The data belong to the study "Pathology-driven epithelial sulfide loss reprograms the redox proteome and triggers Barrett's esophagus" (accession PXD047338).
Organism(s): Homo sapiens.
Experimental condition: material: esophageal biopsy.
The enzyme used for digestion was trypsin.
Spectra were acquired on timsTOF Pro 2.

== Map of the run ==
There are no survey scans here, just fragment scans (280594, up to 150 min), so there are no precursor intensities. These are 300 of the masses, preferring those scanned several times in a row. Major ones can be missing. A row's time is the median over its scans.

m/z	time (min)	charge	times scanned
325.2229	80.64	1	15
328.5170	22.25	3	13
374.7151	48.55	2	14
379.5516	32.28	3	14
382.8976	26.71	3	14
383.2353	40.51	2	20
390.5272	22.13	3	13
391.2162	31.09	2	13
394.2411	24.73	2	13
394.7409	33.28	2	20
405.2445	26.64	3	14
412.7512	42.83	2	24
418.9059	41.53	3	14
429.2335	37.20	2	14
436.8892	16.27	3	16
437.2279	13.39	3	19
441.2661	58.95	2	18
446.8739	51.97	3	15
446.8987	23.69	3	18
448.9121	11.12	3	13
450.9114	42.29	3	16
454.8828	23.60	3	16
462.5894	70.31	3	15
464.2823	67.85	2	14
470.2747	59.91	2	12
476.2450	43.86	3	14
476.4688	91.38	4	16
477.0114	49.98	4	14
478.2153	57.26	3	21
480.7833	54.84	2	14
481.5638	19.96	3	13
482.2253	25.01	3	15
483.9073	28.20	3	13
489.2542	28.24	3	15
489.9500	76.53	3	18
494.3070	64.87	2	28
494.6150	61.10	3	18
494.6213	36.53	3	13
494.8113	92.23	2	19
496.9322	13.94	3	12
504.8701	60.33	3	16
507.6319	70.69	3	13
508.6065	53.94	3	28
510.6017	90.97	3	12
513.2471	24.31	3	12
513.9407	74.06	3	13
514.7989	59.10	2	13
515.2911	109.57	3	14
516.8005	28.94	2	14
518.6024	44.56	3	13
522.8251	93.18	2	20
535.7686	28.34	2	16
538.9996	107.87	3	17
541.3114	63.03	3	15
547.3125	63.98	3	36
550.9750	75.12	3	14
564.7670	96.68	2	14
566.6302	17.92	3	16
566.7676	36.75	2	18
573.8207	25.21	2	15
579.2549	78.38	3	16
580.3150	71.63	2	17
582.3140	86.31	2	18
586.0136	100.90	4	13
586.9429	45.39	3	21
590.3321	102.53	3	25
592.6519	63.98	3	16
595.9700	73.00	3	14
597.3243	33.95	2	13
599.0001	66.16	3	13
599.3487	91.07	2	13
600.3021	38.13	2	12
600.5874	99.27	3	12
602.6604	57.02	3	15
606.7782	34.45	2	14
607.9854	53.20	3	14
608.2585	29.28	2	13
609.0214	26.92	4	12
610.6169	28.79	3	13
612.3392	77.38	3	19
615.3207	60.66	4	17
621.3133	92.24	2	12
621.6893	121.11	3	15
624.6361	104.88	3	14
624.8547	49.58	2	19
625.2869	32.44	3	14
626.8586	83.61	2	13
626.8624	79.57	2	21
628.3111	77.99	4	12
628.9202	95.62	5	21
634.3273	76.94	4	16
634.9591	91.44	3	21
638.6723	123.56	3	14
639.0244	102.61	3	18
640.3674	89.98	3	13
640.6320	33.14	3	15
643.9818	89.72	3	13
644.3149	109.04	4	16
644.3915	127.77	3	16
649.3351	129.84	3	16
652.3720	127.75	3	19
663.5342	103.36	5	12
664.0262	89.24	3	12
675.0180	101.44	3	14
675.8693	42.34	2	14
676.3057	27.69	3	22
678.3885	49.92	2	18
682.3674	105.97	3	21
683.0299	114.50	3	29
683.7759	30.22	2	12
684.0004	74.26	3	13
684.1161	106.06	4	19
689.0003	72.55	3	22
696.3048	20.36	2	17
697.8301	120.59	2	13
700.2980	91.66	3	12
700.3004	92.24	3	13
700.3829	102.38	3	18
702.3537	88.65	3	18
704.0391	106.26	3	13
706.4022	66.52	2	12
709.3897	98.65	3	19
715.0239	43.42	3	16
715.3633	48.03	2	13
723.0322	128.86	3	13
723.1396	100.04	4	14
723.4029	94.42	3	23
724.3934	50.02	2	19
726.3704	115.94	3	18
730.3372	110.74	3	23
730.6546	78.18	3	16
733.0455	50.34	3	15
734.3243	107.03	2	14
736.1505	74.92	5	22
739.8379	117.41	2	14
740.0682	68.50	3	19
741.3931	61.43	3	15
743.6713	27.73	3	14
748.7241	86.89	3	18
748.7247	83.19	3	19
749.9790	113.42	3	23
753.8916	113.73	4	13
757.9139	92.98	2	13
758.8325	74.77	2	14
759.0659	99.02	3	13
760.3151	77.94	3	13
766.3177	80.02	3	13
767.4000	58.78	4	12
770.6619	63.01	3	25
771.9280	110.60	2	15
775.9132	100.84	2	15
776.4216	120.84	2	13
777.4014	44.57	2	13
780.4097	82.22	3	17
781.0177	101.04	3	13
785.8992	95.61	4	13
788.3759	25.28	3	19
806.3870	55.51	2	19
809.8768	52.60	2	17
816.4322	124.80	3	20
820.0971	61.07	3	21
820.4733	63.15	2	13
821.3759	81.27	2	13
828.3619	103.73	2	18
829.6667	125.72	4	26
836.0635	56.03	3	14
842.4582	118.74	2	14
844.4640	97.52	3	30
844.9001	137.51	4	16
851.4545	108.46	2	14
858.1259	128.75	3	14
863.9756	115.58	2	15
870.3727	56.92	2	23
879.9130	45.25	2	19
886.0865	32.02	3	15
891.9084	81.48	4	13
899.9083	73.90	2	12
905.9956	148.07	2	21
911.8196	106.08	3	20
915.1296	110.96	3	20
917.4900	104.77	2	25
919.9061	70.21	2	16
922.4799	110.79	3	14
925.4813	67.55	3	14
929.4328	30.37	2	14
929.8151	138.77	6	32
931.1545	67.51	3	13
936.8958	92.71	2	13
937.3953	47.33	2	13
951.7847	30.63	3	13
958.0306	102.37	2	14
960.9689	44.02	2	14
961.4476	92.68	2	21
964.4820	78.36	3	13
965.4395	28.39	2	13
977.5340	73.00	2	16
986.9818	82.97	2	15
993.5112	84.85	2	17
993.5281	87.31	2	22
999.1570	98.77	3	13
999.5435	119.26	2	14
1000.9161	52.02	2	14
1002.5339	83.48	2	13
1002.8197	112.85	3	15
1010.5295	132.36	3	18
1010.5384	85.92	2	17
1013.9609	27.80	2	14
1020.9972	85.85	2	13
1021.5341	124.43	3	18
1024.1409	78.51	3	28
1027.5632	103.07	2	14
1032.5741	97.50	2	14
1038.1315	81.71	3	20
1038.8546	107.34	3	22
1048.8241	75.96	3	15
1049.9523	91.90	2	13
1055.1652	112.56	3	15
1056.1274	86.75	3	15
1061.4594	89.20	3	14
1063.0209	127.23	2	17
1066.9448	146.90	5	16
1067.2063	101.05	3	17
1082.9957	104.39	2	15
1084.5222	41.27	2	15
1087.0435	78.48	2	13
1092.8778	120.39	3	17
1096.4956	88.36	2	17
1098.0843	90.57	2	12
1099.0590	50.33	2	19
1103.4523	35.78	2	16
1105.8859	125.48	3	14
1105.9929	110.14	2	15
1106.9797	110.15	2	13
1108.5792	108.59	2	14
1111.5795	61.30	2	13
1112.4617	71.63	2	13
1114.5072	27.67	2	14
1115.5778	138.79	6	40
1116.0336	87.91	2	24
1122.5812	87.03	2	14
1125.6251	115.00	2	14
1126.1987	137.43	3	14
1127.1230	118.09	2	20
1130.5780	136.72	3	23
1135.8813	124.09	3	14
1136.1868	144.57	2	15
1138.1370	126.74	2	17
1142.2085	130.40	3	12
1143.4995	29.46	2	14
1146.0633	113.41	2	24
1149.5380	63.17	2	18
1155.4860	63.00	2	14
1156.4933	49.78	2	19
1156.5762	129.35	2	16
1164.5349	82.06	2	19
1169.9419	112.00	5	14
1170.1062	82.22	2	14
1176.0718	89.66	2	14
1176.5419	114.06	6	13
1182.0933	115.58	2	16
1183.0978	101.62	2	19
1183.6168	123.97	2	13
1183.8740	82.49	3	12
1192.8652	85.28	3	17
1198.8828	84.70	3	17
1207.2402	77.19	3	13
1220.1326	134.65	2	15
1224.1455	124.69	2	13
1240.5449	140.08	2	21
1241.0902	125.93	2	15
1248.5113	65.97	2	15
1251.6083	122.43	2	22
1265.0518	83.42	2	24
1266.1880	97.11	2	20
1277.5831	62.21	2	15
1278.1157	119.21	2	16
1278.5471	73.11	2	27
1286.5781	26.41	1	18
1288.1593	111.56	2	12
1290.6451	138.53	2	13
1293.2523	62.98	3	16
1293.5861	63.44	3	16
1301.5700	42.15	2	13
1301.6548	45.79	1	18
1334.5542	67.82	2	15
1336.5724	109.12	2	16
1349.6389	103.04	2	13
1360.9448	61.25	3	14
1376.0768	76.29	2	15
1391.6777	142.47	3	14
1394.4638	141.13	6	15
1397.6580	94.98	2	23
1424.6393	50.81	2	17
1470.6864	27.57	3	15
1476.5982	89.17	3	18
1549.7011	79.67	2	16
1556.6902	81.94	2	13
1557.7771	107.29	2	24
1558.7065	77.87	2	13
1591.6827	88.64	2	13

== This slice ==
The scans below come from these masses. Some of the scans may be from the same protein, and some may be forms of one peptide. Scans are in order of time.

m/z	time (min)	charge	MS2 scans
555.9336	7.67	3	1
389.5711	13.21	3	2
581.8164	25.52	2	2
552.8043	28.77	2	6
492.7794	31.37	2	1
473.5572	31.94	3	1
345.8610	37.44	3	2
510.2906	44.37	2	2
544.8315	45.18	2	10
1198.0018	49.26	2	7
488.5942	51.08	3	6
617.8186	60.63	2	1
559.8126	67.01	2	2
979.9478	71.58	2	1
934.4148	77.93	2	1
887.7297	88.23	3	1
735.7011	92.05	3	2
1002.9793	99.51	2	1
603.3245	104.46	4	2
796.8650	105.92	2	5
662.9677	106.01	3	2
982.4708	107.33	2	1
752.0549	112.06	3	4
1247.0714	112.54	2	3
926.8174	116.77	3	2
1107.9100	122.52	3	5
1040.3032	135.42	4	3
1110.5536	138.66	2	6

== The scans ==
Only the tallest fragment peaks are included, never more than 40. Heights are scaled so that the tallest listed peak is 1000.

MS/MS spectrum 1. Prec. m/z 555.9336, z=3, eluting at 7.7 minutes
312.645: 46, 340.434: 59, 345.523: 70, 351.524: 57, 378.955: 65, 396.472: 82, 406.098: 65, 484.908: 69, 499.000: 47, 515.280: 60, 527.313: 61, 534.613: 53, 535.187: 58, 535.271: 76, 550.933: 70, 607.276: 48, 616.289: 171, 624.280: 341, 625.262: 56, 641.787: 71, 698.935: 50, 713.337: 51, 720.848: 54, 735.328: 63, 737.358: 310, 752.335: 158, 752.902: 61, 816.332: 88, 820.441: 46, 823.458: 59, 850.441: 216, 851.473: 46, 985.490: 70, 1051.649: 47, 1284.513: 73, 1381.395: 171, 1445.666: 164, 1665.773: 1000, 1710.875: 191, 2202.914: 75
Putative peptide: RTHNDIIHNENM[+15.9949]R
P(correct): 0.90
Other contenders: nothing close
From: Ezrin (EZR, P15311)
Assigned peaks: precursor = 1665.773, b5 = 624.280, b6 = 737.358, b7 = 850.441, y12-CH4SO = 1445.666, y6-CH4SO = 752.335, y6 = 816.332, b10-NH3²⁺ = 607.276, b5²⁺ = 312.645

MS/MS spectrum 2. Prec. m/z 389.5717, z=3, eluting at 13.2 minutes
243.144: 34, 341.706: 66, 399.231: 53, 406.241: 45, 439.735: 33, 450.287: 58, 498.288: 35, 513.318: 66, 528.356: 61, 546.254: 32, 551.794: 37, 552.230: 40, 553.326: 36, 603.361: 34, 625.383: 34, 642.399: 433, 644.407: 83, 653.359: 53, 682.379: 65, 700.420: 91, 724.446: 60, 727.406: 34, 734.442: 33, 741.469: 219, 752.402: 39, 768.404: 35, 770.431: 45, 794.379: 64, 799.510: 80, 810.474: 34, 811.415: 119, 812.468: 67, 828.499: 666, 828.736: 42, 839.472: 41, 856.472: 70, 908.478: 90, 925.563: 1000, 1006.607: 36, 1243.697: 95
Putative peptide: AAVPSVNKRPK
P(correct): 0.99
Other contenders: nothing close
From: Protein MANBAL (MANBAL, Q9NQG1)
Assigned peaks: y7 = 828.499, y5 = 642.399, y6 = 741.469, y4 = 528.356, y6-NH3 = 724.446, y7-NH3²⁺ = 406.241, y9-H2O = 1006.607, internal NK = 243.144

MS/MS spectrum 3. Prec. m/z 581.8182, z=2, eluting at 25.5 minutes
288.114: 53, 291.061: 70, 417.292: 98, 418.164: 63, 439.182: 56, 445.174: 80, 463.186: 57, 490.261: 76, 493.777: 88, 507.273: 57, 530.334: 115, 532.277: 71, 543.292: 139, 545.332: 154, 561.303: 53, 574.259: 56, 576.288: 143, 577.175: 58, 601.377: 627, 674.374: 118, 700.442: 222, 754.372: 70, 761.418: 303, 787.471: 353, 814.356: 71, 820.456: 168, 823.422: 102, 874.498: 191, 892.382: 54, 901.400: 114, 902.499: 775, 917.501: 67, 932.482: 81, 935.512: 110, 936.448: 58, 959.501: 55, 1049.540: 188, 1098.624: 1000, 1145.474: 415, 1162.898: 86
Putative peptide: LM[+15.9949]DSVALKGGR
P(correct): 0.99
Other contenders: nothing close
From: CXXC motif containing zinc binding protein (CZIB, Q9NWV4)
Assigned peaks: y9 = 902.499, y6 = 601.377, y8 = 787.471, y7 = 700.442, y10 = 1049.540, y5 = 530.334, b4-H2O = 445.174, b4 = 463.186

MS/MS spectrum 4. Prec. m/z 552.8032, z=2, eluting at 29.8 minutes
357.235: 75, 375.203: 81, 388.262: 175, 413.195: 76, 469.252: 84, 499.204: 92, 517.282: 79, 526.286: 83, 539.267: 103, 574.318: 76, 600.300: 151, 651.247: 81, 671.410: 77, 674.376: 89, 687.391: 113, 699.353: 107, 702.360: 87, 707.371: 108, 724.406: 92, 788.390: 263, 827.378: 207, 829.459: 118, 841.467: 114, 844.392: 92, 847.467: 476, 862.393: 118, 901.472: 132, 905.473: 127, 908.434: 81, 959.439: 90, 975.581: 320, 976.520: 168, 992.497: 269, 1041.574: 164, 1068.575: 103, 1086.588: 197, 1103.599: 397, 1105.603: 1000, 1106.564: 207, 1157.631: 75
Putative peptide: KAM[+15.9949]AIADALGK
P(correct): 0.99
Other contenders: nothing close
From: UDP-glucuronosyltransferase 1A7 (UGT1A7, Q9HAW7) (or a close relative)
Assigned peaks: b8 = 788.390, y4 = 388.262, y10 = 976.520, b9 = 901.472, y9 = 905.473, y7 = 687.391, b7-H2O = 699.353, y6 = 574.318

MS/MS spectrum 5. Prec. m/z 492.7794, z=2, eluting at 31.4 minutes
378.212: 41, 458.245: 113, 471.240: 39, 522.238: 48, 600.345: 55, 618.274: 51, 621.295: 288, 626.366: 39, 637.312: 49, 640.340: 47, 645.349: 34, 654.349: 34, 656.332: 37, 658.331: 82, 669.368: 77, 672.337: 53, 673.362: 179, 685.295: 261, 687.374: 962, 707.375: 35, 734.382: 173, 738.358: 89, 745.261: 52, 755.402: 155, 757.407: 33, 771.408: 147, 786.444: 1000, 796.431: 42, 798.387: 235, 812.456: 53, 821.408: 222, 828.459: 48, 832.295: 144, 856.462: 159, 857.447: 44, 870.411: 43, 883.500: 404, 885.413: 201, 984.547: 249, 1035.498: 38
Putative peptide: TPVSDRVT[-18.0106]K
P(correct): 0.60
Other contenders: nothing close
From: Albumin (ALB, P02768), if the peptide is right
Assigned peaks: y7 = 786.444, y6 = 687.374, y8 = 883.500, precursor = 984.547, b8-NH3 = 821.408, b7 = 755.402, y6-H2O = 669.368, y5 = 600.345, b7²⁺ = 378.212, b6 = 656.332

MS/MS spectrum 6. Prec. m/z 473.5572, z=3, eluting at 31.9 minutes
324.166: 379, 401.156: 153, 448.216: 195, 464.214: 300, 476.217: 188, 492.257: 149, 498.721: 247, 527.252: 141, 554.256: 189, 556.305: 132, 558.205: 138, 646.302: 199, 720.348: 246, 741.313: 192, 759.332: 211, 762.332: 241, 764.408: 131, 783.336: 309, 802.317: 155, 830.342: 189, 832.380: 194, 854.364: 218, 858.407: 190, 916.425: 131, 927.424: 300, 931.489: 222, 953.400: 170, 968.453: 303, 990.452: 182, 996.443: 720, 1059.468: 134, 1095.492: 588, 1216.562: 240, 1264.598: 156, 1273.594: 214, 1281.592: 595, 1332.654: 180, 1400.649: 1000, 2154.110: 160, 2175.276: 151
Putative peptide: HITASGGSESGYPR
P(correct): 0.40
Other contenders: GGRGGGRGGMGSAGER (confidence 0.15)
From: Tryptase gamma (TPSG1, Q9NRR2), if the peptide is right
Assigned peaks under the best match: y10 = 996.443, y13 = 1281.592, b10 = 927.424, b10²⁺ = 464.214, y10²⁺ = 498.721, y13-NH3 = 1264.598, y4 = 492.257

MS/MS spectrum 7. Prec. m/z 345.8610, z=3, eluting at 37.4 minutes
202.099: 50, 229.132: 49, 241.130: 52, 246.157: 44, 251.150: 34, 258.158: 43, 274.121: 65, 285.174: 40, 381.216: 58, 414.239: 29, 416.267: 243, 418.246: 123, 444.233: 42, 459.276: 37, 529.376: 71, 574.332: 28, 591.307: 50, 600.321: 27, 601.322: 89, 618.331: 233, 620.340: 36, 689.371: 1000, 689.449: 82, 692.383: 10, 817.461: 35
Putative peptide: AFKAW[+15.9949]AVAR
P(correct): 0.90
Other contenders: nothing close
From: Albumin (ALB, P02768)
Assigned peaks: y6 = 689.371, y4 = 416.267, y5 = 618.331, b4 = 418.246, internal AW[+15.9949] = 274.121, y2-NH3 = 229.132, y2 = 246.157, y7 = 817.461

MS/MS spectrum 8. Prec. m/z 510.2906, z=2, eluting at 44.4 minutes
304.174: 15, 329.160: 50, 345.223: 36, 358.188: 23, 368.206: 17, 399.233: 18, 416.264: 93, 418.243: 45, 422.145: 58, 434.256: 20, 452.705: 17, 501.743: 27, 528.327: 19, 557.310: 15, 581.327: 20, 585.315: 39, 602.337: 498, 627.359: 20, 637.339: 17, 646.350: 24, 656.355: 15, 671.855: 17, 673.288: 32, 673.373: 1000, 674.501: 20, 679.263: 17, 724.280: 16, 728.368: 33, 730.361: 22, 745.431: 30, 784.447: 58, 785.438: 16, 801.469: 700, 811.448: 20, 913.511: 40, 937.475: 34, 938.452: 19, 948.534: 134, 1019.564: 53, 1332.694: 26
Relative to scan 7, the neutral mass is about 15.99 Da lighter. Shared peaks include that scan's b4 and y4. Shifted by that mass: scan 7's y5 to 602.337, y6 to 673.373, y7 to 801.469.
Putative peptide: AFKAWAVAR
P(correct): 0.99
Other contenders: nothing close
From: Albumin (ALB, P02768)
Assigned peaks: y6 = 673.373, y7 = 801.469, y5 = 602.337, y8 = 948.534, y4 = 416.264, y7-NH3 = 784.447, internal AWA = 329.160, b4 = 418.243, y5-NH3 = 585.315, y3 = 345.223, y4-NH3 = 399.233, y6-NH3 = 656.355

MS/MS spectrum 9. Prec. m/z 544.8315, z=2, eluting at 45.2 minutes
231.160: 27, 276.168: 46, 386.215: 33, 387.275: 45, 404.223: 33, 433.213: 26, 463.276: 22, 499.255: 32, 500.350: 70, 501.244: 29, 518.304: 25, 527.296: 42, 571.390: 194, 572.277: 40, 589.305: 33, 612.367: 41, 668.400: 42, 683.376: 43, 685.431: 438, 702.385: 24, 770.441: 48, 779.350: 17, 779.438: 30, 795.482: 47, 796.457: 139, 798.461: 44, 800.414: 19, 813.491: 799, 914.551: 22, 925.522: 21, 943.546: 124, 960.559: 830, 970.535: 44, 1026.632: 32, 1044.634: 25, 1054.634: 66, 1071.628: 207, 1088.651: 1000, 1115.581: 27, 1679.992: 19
Putative peptide: KFQNALLVR
P(correct): 0.99
Other contenders: nothing close
From: Albumin (ALB, P02768)
Assigned peaks: precursor = 1088.651, y8 = 960.559, y7 = 813.491, y6 = 685.431, y5 = 571.390, y7-NH3 = 796.457, y8-NH3 = 943.546, y4 = 500.350, b2 = 276.168, y3 = 387.275, b7-NH3 = 798.461, y6-NH3 = 668.400, b5-NH3 = 572.277, b3-H2O = 386.215, b5 = 589.305, b3 = 404.223, b4-NH3 = 501.244, b6 = 702.385, b8 = 914.551

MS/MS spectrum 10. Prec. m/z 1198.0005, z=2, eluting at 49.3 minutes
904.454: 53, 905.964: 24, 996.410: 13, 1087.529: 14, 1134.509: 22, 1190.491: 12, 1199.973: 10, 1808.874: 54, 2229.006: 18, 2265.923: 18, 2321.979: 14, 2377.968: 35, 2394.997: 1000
Putative peptide: unassigned

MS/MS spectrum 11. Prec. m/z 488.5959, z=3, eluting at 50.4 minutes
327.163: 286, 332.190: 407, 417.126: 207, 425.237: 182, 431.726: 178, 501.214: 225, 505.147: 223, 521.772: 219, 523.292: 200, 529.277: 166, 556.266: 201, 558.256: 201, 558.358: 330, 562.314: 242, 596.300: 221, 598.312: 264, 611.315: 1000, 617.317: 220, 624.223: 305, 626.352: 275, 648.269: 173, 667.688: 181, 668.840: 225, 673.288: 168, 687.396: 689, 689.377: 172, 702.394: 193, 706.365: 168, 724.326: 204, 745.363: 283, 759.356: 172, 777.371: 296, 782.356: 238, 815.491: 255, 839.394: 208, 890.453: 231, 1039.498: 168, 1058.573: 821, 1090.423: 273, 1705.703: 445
Putative peptide: EIYNEKELLQGK
P(correct): 0.90
Other contenders: nothing close
From: Eukaryotic translation initiation factor 3 subunit E (EIF3E, P60228)
Assigned peaks: y9 = 1058.573, y6 = 687.396, y3 = 332.190, y5 = 558.358, b6 = 777.371, y7 = 815.491, b6-H2O = 759.356

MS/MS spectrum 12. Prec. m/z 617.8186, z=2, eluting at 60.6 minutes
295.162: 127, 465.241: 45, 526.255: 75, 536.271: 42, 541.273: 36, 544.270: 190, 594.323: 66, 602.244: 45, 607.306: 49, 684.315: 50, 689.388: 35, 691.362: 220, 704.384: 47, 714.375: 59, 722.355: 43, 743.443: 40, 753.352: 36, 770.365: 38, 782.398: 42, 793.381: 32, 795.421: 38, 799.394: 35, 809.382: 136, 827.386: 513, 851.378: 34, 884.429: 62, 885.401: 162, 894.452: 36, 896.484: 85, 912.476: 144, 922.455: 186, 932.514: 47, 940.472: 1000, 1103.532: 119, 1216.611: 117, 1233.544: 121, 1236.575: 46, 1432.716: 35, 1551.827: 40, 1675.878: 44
Putative peptide: KQEGTPEGLYL
P(correct): 0.99
Other contenders: nothing close
From: 26S proteasome regulatory subunit 4 (PSMC1, P62191)
Assigned peaks: b9 = 940.472, b8 = 827.386, y6 = 691.362, b5 = 544.270, b9-H2O = 922.455, a9 = 912.476, b8-H2O = 809.382, y2 = 295.162, b10 = 1103.532, b5-H2O = 526.255, b7 = 770.365, a8 = 799.394

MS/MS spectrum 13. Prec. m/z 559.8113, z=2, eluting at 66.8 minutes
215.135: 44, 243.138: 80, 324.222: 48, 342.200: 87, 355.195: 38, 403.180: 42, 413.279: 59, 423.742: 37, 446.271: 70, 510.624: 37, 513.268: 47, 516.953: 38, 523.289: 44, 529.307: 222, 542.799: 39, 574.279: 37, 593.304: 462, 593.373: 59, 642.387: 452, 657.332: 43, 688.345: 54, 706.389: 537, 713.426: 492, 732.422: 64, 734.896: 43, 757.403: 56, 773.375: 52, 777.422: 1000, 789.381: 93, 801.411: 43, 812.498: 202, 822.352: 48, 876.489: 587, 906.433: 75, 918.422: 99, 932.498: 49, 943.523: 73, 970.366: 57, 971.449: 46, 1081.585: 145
Putative peptide: ELVALM[+15.9949]SAIR
P(correct): 0.99
Other contenders: nothing close
From: Leukotriene A-4 hydrolase (LTA4H, P09960)
Assigned peaks: y7 = 777.422, y8 = 876.489, y6 = 706.389, y7-CH4SO = 713.426, y5 = 593.304, y6-CH4SO = 642.387, y5-CH4SO = 529.307, y8-CH4SO = 812.498, b3 = 342.200, y4 = 446.271, a2 = 215.135

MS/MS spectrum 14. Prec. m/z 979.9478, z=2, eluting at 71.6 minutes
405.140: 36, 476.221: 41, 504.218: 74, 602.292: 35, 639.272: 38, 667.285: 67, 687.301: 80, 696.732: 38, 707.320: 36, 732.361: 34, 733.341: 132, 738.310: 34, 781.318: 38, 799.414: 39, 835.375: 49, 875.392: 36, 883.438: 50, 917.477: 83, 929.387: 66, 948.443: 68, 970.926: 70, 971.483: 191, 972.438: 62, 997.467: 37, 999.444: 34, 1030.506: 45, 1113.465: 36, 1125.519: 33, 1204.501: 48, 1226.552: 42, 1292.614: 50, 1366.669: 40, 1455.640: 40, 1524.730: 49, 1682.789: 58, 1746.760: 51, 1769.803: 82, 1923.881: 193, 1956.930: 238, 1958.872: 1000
Putative peptide: M[+15.9949]QEVYNFNAINN[+0.9840]SEIR
P(correct): 0.55
Other contenders: M[+15.9949]QEVYNFNAIN[+0.9840]NSEIR (confidence 0.35)
From: Leukotriene A-4 hydrolase (LTA4H, P09960)
Assigned peaks under the best match: y6 = 733.341, y8 = 917.477, b4 = 504.218, precursor-H2O²⁺ = 970.926, b5 = 667.285, y11 = 1292.614, b10 = 1226.552, a4 = 476.221, b12 = 1455.640, b6 = 781.318, b3 = 405.140, b9 = 1113.465

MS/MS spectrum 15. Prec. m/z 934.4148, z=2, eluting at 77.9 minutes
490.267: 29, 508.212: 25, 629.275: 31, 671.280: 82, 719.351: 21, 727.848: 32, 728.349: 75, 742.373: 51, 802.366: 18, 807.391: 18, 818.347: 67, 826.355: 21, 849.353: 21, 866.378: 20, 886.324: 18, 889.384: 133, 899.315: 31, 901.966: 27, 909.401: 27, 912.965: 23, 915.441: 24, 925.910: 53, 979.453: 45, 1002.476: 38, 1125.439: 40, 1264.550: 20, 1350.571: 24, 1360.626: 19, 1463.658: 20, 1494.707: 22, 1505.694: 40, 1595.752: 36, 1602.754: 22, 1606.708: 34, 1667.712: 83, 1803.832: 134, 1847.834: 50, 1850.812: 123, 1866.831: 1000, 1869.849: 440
Putative peptide: TVGMLSNM[+31.9898]IAFYDM[+15.9949]AR
P(correct): 0.20
Other contenders: TVGM[+31.9898]LSNMIAFYDM[+15.9949]AR (confidence 0.15)
From: V-type proton ATPase catalytic subunit A (ATP6V1A, P38606), if the peptide is right
Assigned peaks under the best match: y7 = 889.384, y14 = 1667.712, y5 = 671.280, y6 = 818.347, precursor-NH3²⁺ = 925.910, b9 = 979.453, y8 = 1002.476, y4 = 508.212, b8-NH3 = 849.353, b8 = 866.378, b12 = 1360.626

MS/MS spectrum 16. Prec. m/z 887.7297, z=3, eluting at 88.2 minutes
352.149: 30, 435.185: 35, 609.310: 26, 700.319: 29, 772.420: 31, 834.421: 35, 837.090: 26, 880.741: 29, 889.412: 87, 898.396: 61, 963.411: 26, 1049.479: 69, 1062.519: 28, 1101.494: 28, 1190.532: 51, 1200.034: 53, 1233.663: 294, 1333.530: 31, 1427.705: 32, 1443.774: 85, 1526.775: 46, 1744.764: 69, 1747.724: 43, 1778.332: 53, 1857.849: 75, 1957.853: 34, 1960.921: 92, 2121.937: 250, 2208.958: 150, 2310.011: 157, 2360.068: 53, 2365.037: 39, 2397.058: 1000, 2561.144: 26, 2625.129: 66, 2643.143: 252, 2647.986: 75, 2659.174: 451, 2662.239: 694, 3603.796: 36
Putative peptide: TYSTSYTLEDQDREFM[+15.9949]VFADAR
P(correct): 0.90
Other contenders: nothing close
From: UDP-glucuronosyltransferase 1A7 (UGT1A7, Q9HAW7)
Assigned peaks: y20 = 2397.058, y17 = 2121.937, y19 = 2310.011, y18 = 2208.958, y15 = 1857.849, y14 = 1744.764, y20-NH3²⁺ = 1190.532, b4-H2O = 435.185, b3 = 352.149, y9 = 1101.494

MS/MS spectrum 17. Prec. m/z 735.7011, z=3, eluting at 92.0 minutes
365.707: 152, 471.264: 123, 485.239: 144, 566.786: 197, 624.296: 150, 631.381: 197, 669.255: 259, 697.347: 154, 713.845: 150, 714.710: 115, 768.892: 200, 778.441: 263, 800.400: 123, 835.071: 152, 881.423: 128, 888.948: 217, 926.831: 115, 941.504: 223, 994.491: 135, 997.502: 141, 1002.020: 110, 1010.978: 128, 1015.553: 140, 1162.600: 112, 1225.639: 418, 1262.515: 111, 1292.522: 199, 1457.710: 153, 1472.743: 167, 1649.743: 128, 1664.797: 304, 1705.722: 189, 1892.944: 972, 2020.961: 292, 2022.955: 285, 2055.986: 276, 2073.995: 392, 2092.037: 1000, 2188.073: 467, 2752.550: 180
Putative peptide: IAQDLEM[+15.9949]YGINYFEIKNK
P(correct): 0.90
Other contenders: nothing close
From: Ezrin (EZR, P15311)
Assigned peaks: y17 = 2092.037, y15 = 1892.944, y10 = 1225.639, y17-H2O = 2073.995, y13 = 1664.797, y16 = 2020.961, y6 = 778.441, y7 = 941.504, y5 = 631.381, y16²⁺ = 1010.978, y7²⁺ = 471.264

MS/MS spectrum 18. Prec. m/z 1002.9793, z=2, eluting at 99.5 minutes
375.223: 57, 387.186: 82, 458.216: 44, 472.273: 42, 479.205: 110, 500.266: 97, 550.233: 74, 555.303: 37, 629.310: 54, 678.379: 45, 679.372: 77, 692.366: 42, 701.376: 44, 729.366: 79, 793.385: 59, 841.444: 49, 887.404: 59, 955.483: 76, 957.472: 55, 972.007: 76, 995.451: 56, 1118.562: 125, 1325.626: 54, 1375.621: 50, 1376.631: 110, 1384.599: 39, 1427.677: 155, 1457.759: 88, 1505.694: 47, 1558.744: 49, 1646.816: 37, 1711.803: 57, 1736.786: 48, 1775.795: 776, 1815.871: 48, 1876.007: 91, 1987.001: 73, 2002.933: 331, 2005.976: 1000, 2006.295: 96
Putative peptide: SLADIEEEYNYGFVVEK
P(correct): 0.99
Other contenders: nothing close
From: Multivesicular body subunit 12A (MVB12A, Q96EY5)
Assigned peaks: y9 = 1118.562, y11 = 1376.631, b5 = 500.266, b4 = 387.186, y8 = 955.483, b8 = 887.404, b15-H2O = 1711.803, y3 = 375.223, b6 = 629.310, y7 = 841.444, y12 = 1505.694, y6 = 678.379, a5 = 472.273, b12 = 1384.599

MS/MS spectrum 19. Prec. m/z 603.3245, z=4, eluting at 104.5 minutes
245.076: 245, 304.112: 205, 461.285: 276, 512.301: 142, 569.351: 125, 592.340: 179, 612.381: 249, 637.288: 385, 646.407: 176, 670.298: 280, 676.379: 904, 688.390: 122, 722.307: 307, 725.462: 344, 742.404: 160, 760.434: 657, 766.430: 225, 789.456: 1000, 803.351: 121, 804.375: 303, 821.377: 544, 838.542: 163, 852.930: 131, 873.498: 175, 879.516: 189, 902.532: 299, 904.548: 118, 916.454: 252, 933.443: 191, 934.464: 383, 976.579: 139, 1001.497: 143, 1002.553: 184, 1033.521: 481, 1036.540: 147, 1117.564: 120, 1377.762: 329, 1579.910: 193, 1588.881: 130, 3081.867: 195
Putative peptide: VAEEHAPSIVFIDEIDAIGTKR
P(correct): 0.90
Other contenders: nothing close
From: 26S proteasome regulatory subunit 4 (PSMC1, P62191)
Assigned peaks: y7 = 760.434, b8 = 821.377, b10 = 1033.521, b6 = 637.288, b9 = 934.464, y12 = 1377.762, y4 = 461.285, b9-H2O = 916.454, y9 = 1002.553, y8 = 873.498, y10 = 1117.564

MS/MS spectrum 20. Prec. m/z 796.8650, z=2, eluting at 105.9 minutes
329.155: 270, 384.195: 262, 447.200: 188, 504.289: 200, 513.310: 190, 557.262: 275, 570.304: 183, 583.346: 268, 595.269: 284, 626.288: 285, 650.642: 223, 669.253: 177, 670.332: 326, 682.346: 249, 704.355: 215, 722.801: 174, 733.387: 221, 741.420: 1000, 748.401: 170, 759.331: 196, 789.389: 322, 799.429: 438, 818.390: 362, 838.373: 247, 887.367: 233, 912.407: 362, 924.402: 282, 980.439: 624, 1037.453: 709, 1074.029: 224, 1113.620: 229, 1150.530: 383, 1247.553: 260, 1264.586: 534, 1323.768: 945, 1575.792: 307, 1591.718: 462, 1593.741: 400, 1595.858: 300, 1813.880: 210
Putative peptide: IAQDLEM[+15.9949]YGINYF
P(correct): 0.70
Other contenders: nothing close
From: Ezrin (EZR, P15311), if the peptide is right
Assigned peaks: b9 = 1037.453, b8 = 980.439, b11 = 1264.586, b10 = 1150.530, b6 = 670.332, y2 = 329.155, b11-NH3 = 1247.553, y6-NH3 = 759.331

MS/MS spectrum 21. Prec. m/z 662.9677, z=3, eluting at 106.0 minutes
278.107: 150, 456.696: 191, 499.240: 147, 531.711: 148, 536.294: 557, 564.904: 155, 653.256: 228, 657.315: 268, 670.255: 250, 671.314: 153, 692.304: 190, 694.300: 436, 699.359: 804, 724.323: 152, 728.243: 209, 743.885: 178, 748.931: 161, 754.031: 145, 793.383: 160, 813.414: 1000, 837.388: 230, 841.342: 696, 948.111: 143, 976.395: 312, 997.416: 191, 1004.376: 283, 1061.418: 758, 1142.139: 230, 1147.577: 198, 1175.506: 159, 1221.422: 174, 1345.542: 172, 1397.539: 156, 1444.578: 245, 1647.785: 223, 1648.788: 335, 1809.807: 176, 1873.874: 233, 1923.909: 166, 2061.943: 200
Putative peptide: IAQDLEM[+15.9949]YGINYFEIK and an aluminium ion in place of three protons (+23.958 Da), position not fixed by the fragments
P(correct): 0.40
Other contenders: nothing close
From: Ezrin (EZR, P15311), if the peptide is right
Assigned peaks: y6 = 813.414, b9 = 1061.418, b7 = 841.342, b6 = 694.300, b9-CH4SO = 997.416

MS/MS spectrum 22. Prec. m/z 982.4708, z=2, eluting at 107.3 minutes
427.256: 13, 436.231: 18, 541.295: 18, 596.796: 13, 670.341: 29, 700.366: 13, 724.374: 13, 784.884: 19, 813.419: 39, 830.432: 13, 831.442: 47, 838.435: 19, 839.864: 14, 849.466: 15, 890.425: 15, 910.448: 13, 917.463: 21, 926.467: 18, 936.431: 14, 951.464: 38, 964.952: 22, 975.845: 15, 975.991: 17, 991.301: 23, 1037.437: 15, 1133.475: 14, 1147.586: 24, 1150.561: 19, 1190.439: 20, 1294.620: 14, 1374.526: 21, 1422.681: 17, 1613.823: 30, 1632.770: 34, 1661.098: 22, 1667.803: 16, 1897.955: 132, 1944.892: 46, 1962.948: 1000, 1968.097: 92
Putative peptide: none found

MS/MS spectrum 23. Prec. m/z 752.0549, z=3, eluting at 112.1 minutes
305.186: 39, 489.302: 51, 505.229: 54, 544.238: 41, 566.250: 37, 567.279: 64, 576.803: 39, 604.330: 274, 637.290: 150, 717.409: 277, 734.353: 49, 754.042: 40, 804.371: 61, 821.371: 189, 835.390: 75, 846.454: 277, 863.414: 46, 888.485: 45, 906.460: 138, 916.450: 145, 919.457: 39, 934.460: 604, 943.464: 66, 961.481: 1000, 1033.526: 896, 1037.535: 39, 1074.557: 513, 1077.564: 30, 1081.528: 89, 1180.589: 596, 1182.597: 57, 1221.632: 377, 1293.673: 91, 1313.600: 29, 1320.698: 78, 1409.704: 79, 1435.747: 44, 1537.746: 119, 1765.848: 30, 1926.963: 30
Against scan 19, the neutral mass is about 156.13 Da lighter. Shared peaks include scan 19's b6, b8, b9 and b10. Moved by the same mass: scan 19's y12 to 1221.632 (y11 here).
Putative peptide: VAEEHAPSIVFIDEIDAIGTK
P(correct): 0.99
Other contenders: nothing close
From: 26S proteasome regulatory subunit 4 (PSMC1, P62191)
Assigned peaks: y9 = 961.481, b10 = 1033.526, b9 = 934.460, b11 = 1180.589, y10 = 1074.557, y11 = 1221.632, y7 = 717.409, y8 = 846.454, y6 = 604.330, b8 = 821.371, b6 = 637.290, b9-H2O = 916.450, a9 = 906.460, b14 = 1537.746, b12 = 1293.673, y12 = 1320.698, y9-H2O = 943.464, internal FIDE = 505.229, y5 = 489.302, b7 = 734.353, y3 = 305.186, b5 = 566.250, b16 = 1765.848

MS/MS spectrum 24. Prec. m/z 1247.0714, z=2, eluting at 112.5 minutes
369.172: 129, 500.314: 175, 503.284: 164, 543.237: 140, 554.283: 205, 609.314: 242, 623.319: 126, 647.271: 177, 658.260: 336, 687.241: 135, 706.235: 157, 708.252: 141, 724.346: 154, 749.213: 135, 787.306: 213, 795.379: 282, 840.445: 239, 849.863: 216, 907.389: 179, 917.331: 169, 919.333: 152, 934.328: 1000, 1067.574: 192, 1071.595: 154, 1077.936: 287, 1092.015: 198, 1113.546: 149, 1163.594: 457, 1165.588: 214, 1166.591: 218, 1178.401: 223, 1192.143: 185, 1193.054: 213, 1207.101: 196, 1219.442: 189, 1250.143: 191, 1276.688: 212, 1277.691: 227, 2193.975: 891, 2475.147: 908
Putative peptide: AEVENDEM[+15.9949]PADLPSLAADFVESK
P(correct): 0.90
Other contenders: nothing close
From: Albumin (ALB, P02768)
Assigned peaks: b8 = 934.328, y20 = 2193.975, y11 = 1163.594, b6 = 658.260, y7 = 795.379, y5 = 609.314, y12 iso1 = 1277.691, b7 = 787.306, y12 = 1276.688, b8-NH3 = 917.331, y6 = 724.346, b5 = 543.237

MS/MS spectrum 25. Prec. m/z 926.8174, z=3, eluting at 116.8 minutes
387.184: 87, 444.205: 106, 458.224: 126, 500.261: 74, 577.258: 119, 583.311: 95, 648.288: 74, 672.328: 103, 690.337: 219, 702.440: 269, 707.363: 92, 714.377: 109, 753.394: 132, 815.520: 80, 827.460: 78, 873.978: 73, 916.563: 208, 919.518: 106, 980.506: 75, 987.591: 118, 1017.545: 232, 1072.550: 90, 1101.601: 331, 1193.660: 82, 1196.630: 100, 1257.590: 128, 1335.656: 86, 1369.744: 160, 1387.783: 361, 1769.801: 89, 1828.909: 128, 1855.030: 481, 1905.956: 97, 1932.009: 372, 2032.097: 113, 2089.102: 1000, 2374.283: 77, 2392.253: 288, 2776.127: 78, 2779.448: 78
Putative peptide: GTDLW[+3.9949]LGVDALGLNIYEKDDKLTPK
P(correct): 0.40
Other contenders: nothing close
From: Ezrin (EZR, P15311), if the peptide is right
Assigned peaks: y19 = 2089.102, y20²⁺ = 1101.601, y21 = 2392.253, b6 = 690.337, b5 = 577.258, b6-H2O = 672.328, y21²⁺ = 1196.630, b4 = 387.184, y15²⁺ = 873.978

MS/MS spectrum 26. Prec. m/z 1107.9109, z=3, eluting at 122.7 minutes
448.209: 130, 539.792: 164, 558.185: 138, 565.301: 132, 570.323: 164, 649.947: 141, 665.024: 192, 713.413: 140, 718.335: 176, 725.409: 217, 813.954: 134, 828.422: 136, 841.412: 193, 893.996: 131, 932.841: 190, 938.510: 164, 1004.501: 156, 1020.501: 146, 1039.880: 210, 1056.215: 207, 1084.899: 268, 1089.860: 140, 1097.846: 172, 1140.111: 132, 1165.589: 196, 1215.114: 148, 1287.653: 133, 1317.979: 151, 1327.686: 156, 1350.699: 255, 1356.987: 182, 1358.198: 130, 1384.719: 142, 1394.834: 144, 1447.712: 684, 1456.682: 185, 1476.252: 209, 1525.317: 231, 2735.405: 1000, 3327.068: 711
Putative peptide: SAVLSEPVLFLKPSTAYAPEGSPILM[+15.9949]PAYTR
P(correct): 0.60
Other contenders: nothing close
From: Oxaloacetate tautomerase FAHD1, mitochondrial (FAHD1, Q6P587), if the peptide is right
Assigned peaks: y25 = 2735.405, y13 = 1447.712, y12 = 1350.699, y27²⁺ = 1476.252, y15²⁺ = 841.412, y21²⁺ = 1140.111, b17-NH3²⁺ = 893.996, b26²⁺ = 1358.198

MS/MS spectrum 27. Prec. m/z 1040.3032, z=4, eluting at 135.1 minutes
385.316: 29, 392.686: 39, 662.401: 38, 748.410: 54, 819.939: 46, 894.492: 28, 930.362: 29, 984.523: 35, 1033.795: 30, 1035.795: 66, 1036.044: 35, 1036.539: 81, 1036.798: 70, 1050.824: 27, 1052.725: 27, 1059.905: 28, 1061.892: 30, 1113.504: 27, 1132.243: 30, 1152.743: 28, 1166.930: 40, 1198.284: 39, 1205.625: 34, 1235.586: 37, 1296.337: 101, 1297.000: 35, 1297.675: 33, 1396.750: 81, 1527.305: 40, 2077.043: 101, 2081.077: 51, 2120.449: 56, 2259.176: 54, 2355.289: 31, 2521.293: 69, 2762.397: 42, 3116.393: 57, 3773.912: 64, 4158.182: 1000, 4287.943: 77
Putative peptide: TGKPLSVELGPGIM[+15.9949]GAIFDGIQRPLSDISSQTQSIYIPR
P(correct): 0.60
Other contenders: nothing close
From: V-type proton ATPase catalytic subunit A (ATP6V1A, P38606), if the peptide is right
Assigned peaks: precursor = 4158.182, b37³⁺ = 1296.337, b14 = 1396.750, y18-NH3²⁺ = 1036.539, y22 = 2521.293, precursor-H2O⁴⁺ = 1035.795, b36 = 3773.912, y20 = 2259.176, y25 = 2762.397, b30²⁺ = 1527.305, precursor-NH3⁴⁺ = 1036.044

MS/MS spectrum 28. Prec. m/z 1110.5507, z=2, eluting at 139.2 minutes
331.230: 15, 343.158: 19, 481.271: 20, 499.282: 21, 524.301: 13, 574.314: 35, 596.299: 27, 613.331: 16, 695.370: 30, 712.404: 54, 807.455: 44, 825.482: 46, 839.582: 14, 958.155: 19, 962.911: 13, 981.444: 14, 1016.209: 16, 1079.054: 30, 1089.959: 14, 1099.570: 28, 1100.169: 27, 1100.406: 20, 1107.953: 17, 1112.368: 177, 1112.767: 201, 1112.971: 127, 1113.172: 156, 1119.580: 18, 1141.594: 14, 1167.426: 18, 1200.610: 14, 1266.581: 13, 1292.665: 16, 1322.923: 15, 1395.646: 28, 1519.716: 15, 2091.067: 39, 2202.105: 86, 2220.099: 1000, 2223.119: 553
Putative peptide: GAGVTLNVLEM[+15.9949]TSEDLENALK
P(correct): 0.90
Other contenders: nothing close
From: UDP-glucuronosyltransferase 1A7 (UGT1A7, Q9HAW7) (or a close relative)
Assigned peaks: precursor = 2220.099, b8 = 712.404, b9 = 825.482, y5 = 574.314, b8-NH3 = 695.370, y12 = 1395.646, b7-NH3 = 596.299, b6 = 499.282, b6-H2O = 481.271, b7 = 613.331, y3 = 331.230, y11 = 1266.581

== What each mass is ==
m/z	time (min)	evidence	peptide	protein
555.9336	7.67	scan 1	RTHNDIIHNENM[+15.9949]R	EZR
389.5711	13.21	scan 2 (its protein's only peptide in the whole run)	AAVPSVNKRPK	MANBAL (rests on one peptide)
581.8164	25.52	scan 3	LM[+15.9949]DSVALKGGR	CZIB
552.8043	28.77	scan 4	KAM[+15.9949]AIADALGK	UGT1A7 (or a close relative)
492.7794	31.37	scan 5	TPVSDRVT[-18.0106]K (uncertain)	ALB, if the peptide is right
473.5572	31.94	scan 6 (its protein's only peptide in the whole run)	HITASGGSESGYPR (only a guess)	TPSG1, if the peptide is right (rests on one peptide)
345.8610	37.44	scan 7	AFKAW[+15.9949]AVAR	ALB
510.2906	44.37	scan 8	AFKAWAVAR	ALB
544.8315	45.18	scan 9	KFQNALLVR	ALB
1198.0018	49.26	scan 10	unknown	-
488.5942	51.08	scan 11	EIYNEKELLQGK	EIF3E
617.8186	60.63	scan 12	KQEGTPEGLYL	PSMC1
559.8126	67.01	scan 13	ELVALM[+15.9949]SAIR	LTA4H
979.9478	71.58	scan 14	M[+15.9949]QEVYNFNAINN[+0.9840]SEIR (site uncertain)	LTA4H
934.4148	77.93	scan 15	TVGMLSNM[+31.9898]IAFYDM[+15.9949]AR (only a guess)	ATP6V1A, if the peptide is right
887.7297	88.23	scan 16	TYSTSYTLEDQDREFM[+15.9949]VFADAR	UGT1A7
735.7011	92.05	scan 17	IAQDLEM[+15.9949]YGINYFEIKNK	EZR
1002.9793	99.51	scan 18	SLADIEEEYNYGFVVEK	MVB12A
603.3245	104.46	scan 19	VAEEHAPSIVFIDEIDAIGTKR	PSMC1
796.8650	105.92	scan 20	IAQDLEM[+15.9949]YGINYF (uncertain)	EZR, if the peptide is right
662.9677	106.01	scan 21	IAQDLEM[+15.9949]YGINYFEIK with an aluminium ion in place of three protons (+23.958 Da); the site is not settled (only a guess)	EZR, if the peptide is right
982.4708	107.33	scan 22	unknown	-
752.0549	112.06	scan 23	VAEEHAPSIVFIDEIDAIGTK	PSMC1
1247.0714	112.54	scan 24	AEVENDEM[+15.9949]PADLPSLAADFVESK	ALB
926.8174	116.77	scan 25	GTDLW[+3.9949]LGVDALGLNIYEKDDKLTPK (only a guess)	EZR, if the peptide is right
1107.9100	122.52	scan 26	SAVLSEPVLFLKPSTAYAPEGSPILM[+15.9949]PAYTR (uncertain)	FAHD1, if the peptide is right
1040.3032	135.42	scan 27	TGKPLSVELGPGIM[+15.9949]GAIFDGIQRPLSDISSQTQSIYIPR (uncertain)	ATP6V1A, if the peptide is right
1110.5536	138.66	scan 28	GAGVTLNVLEM[+15.9949]TSEDLENALK	UGT1A7 (or a close relative)

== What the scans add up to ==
- Scans 1 and 17: 2 peptides of Ezrin (EZR, P15311). These scans cover residues 194-211 and 547-559 of its 586 residues. Scans 20, 21 and 25 may belong here too.
- Scans 4, 16 and 28: 3 peptides of UDP-glucuronosyltransferase 1A7 (UGT1A7, Q9HAW7). These scans cover residues 76-97, 315-325 and 405-425 of its 530 residues. 2 of the peptides could also come from a close relative.
- Scans 7, 8, 9 and 24: 3 peptides of Albumin (ALB, P02768). These scans cover residues 234-242, 315-337 and 426-434 of its 609 residues. Scan 5 may belong here too.
- Scans 12, 19 and 23: 3 peptides of 26S proteasome regulatory subunit 4 (PSMC1, P62191). These scans cover residues 273-294 and 430-440 of its 440 residues.
- Scans 13 and 14: 2 peptides of Leukotriene A-4 hydrolase (LTA4H, P09960). These scans cover residues 166-175 and 521-536 of its 611 residues.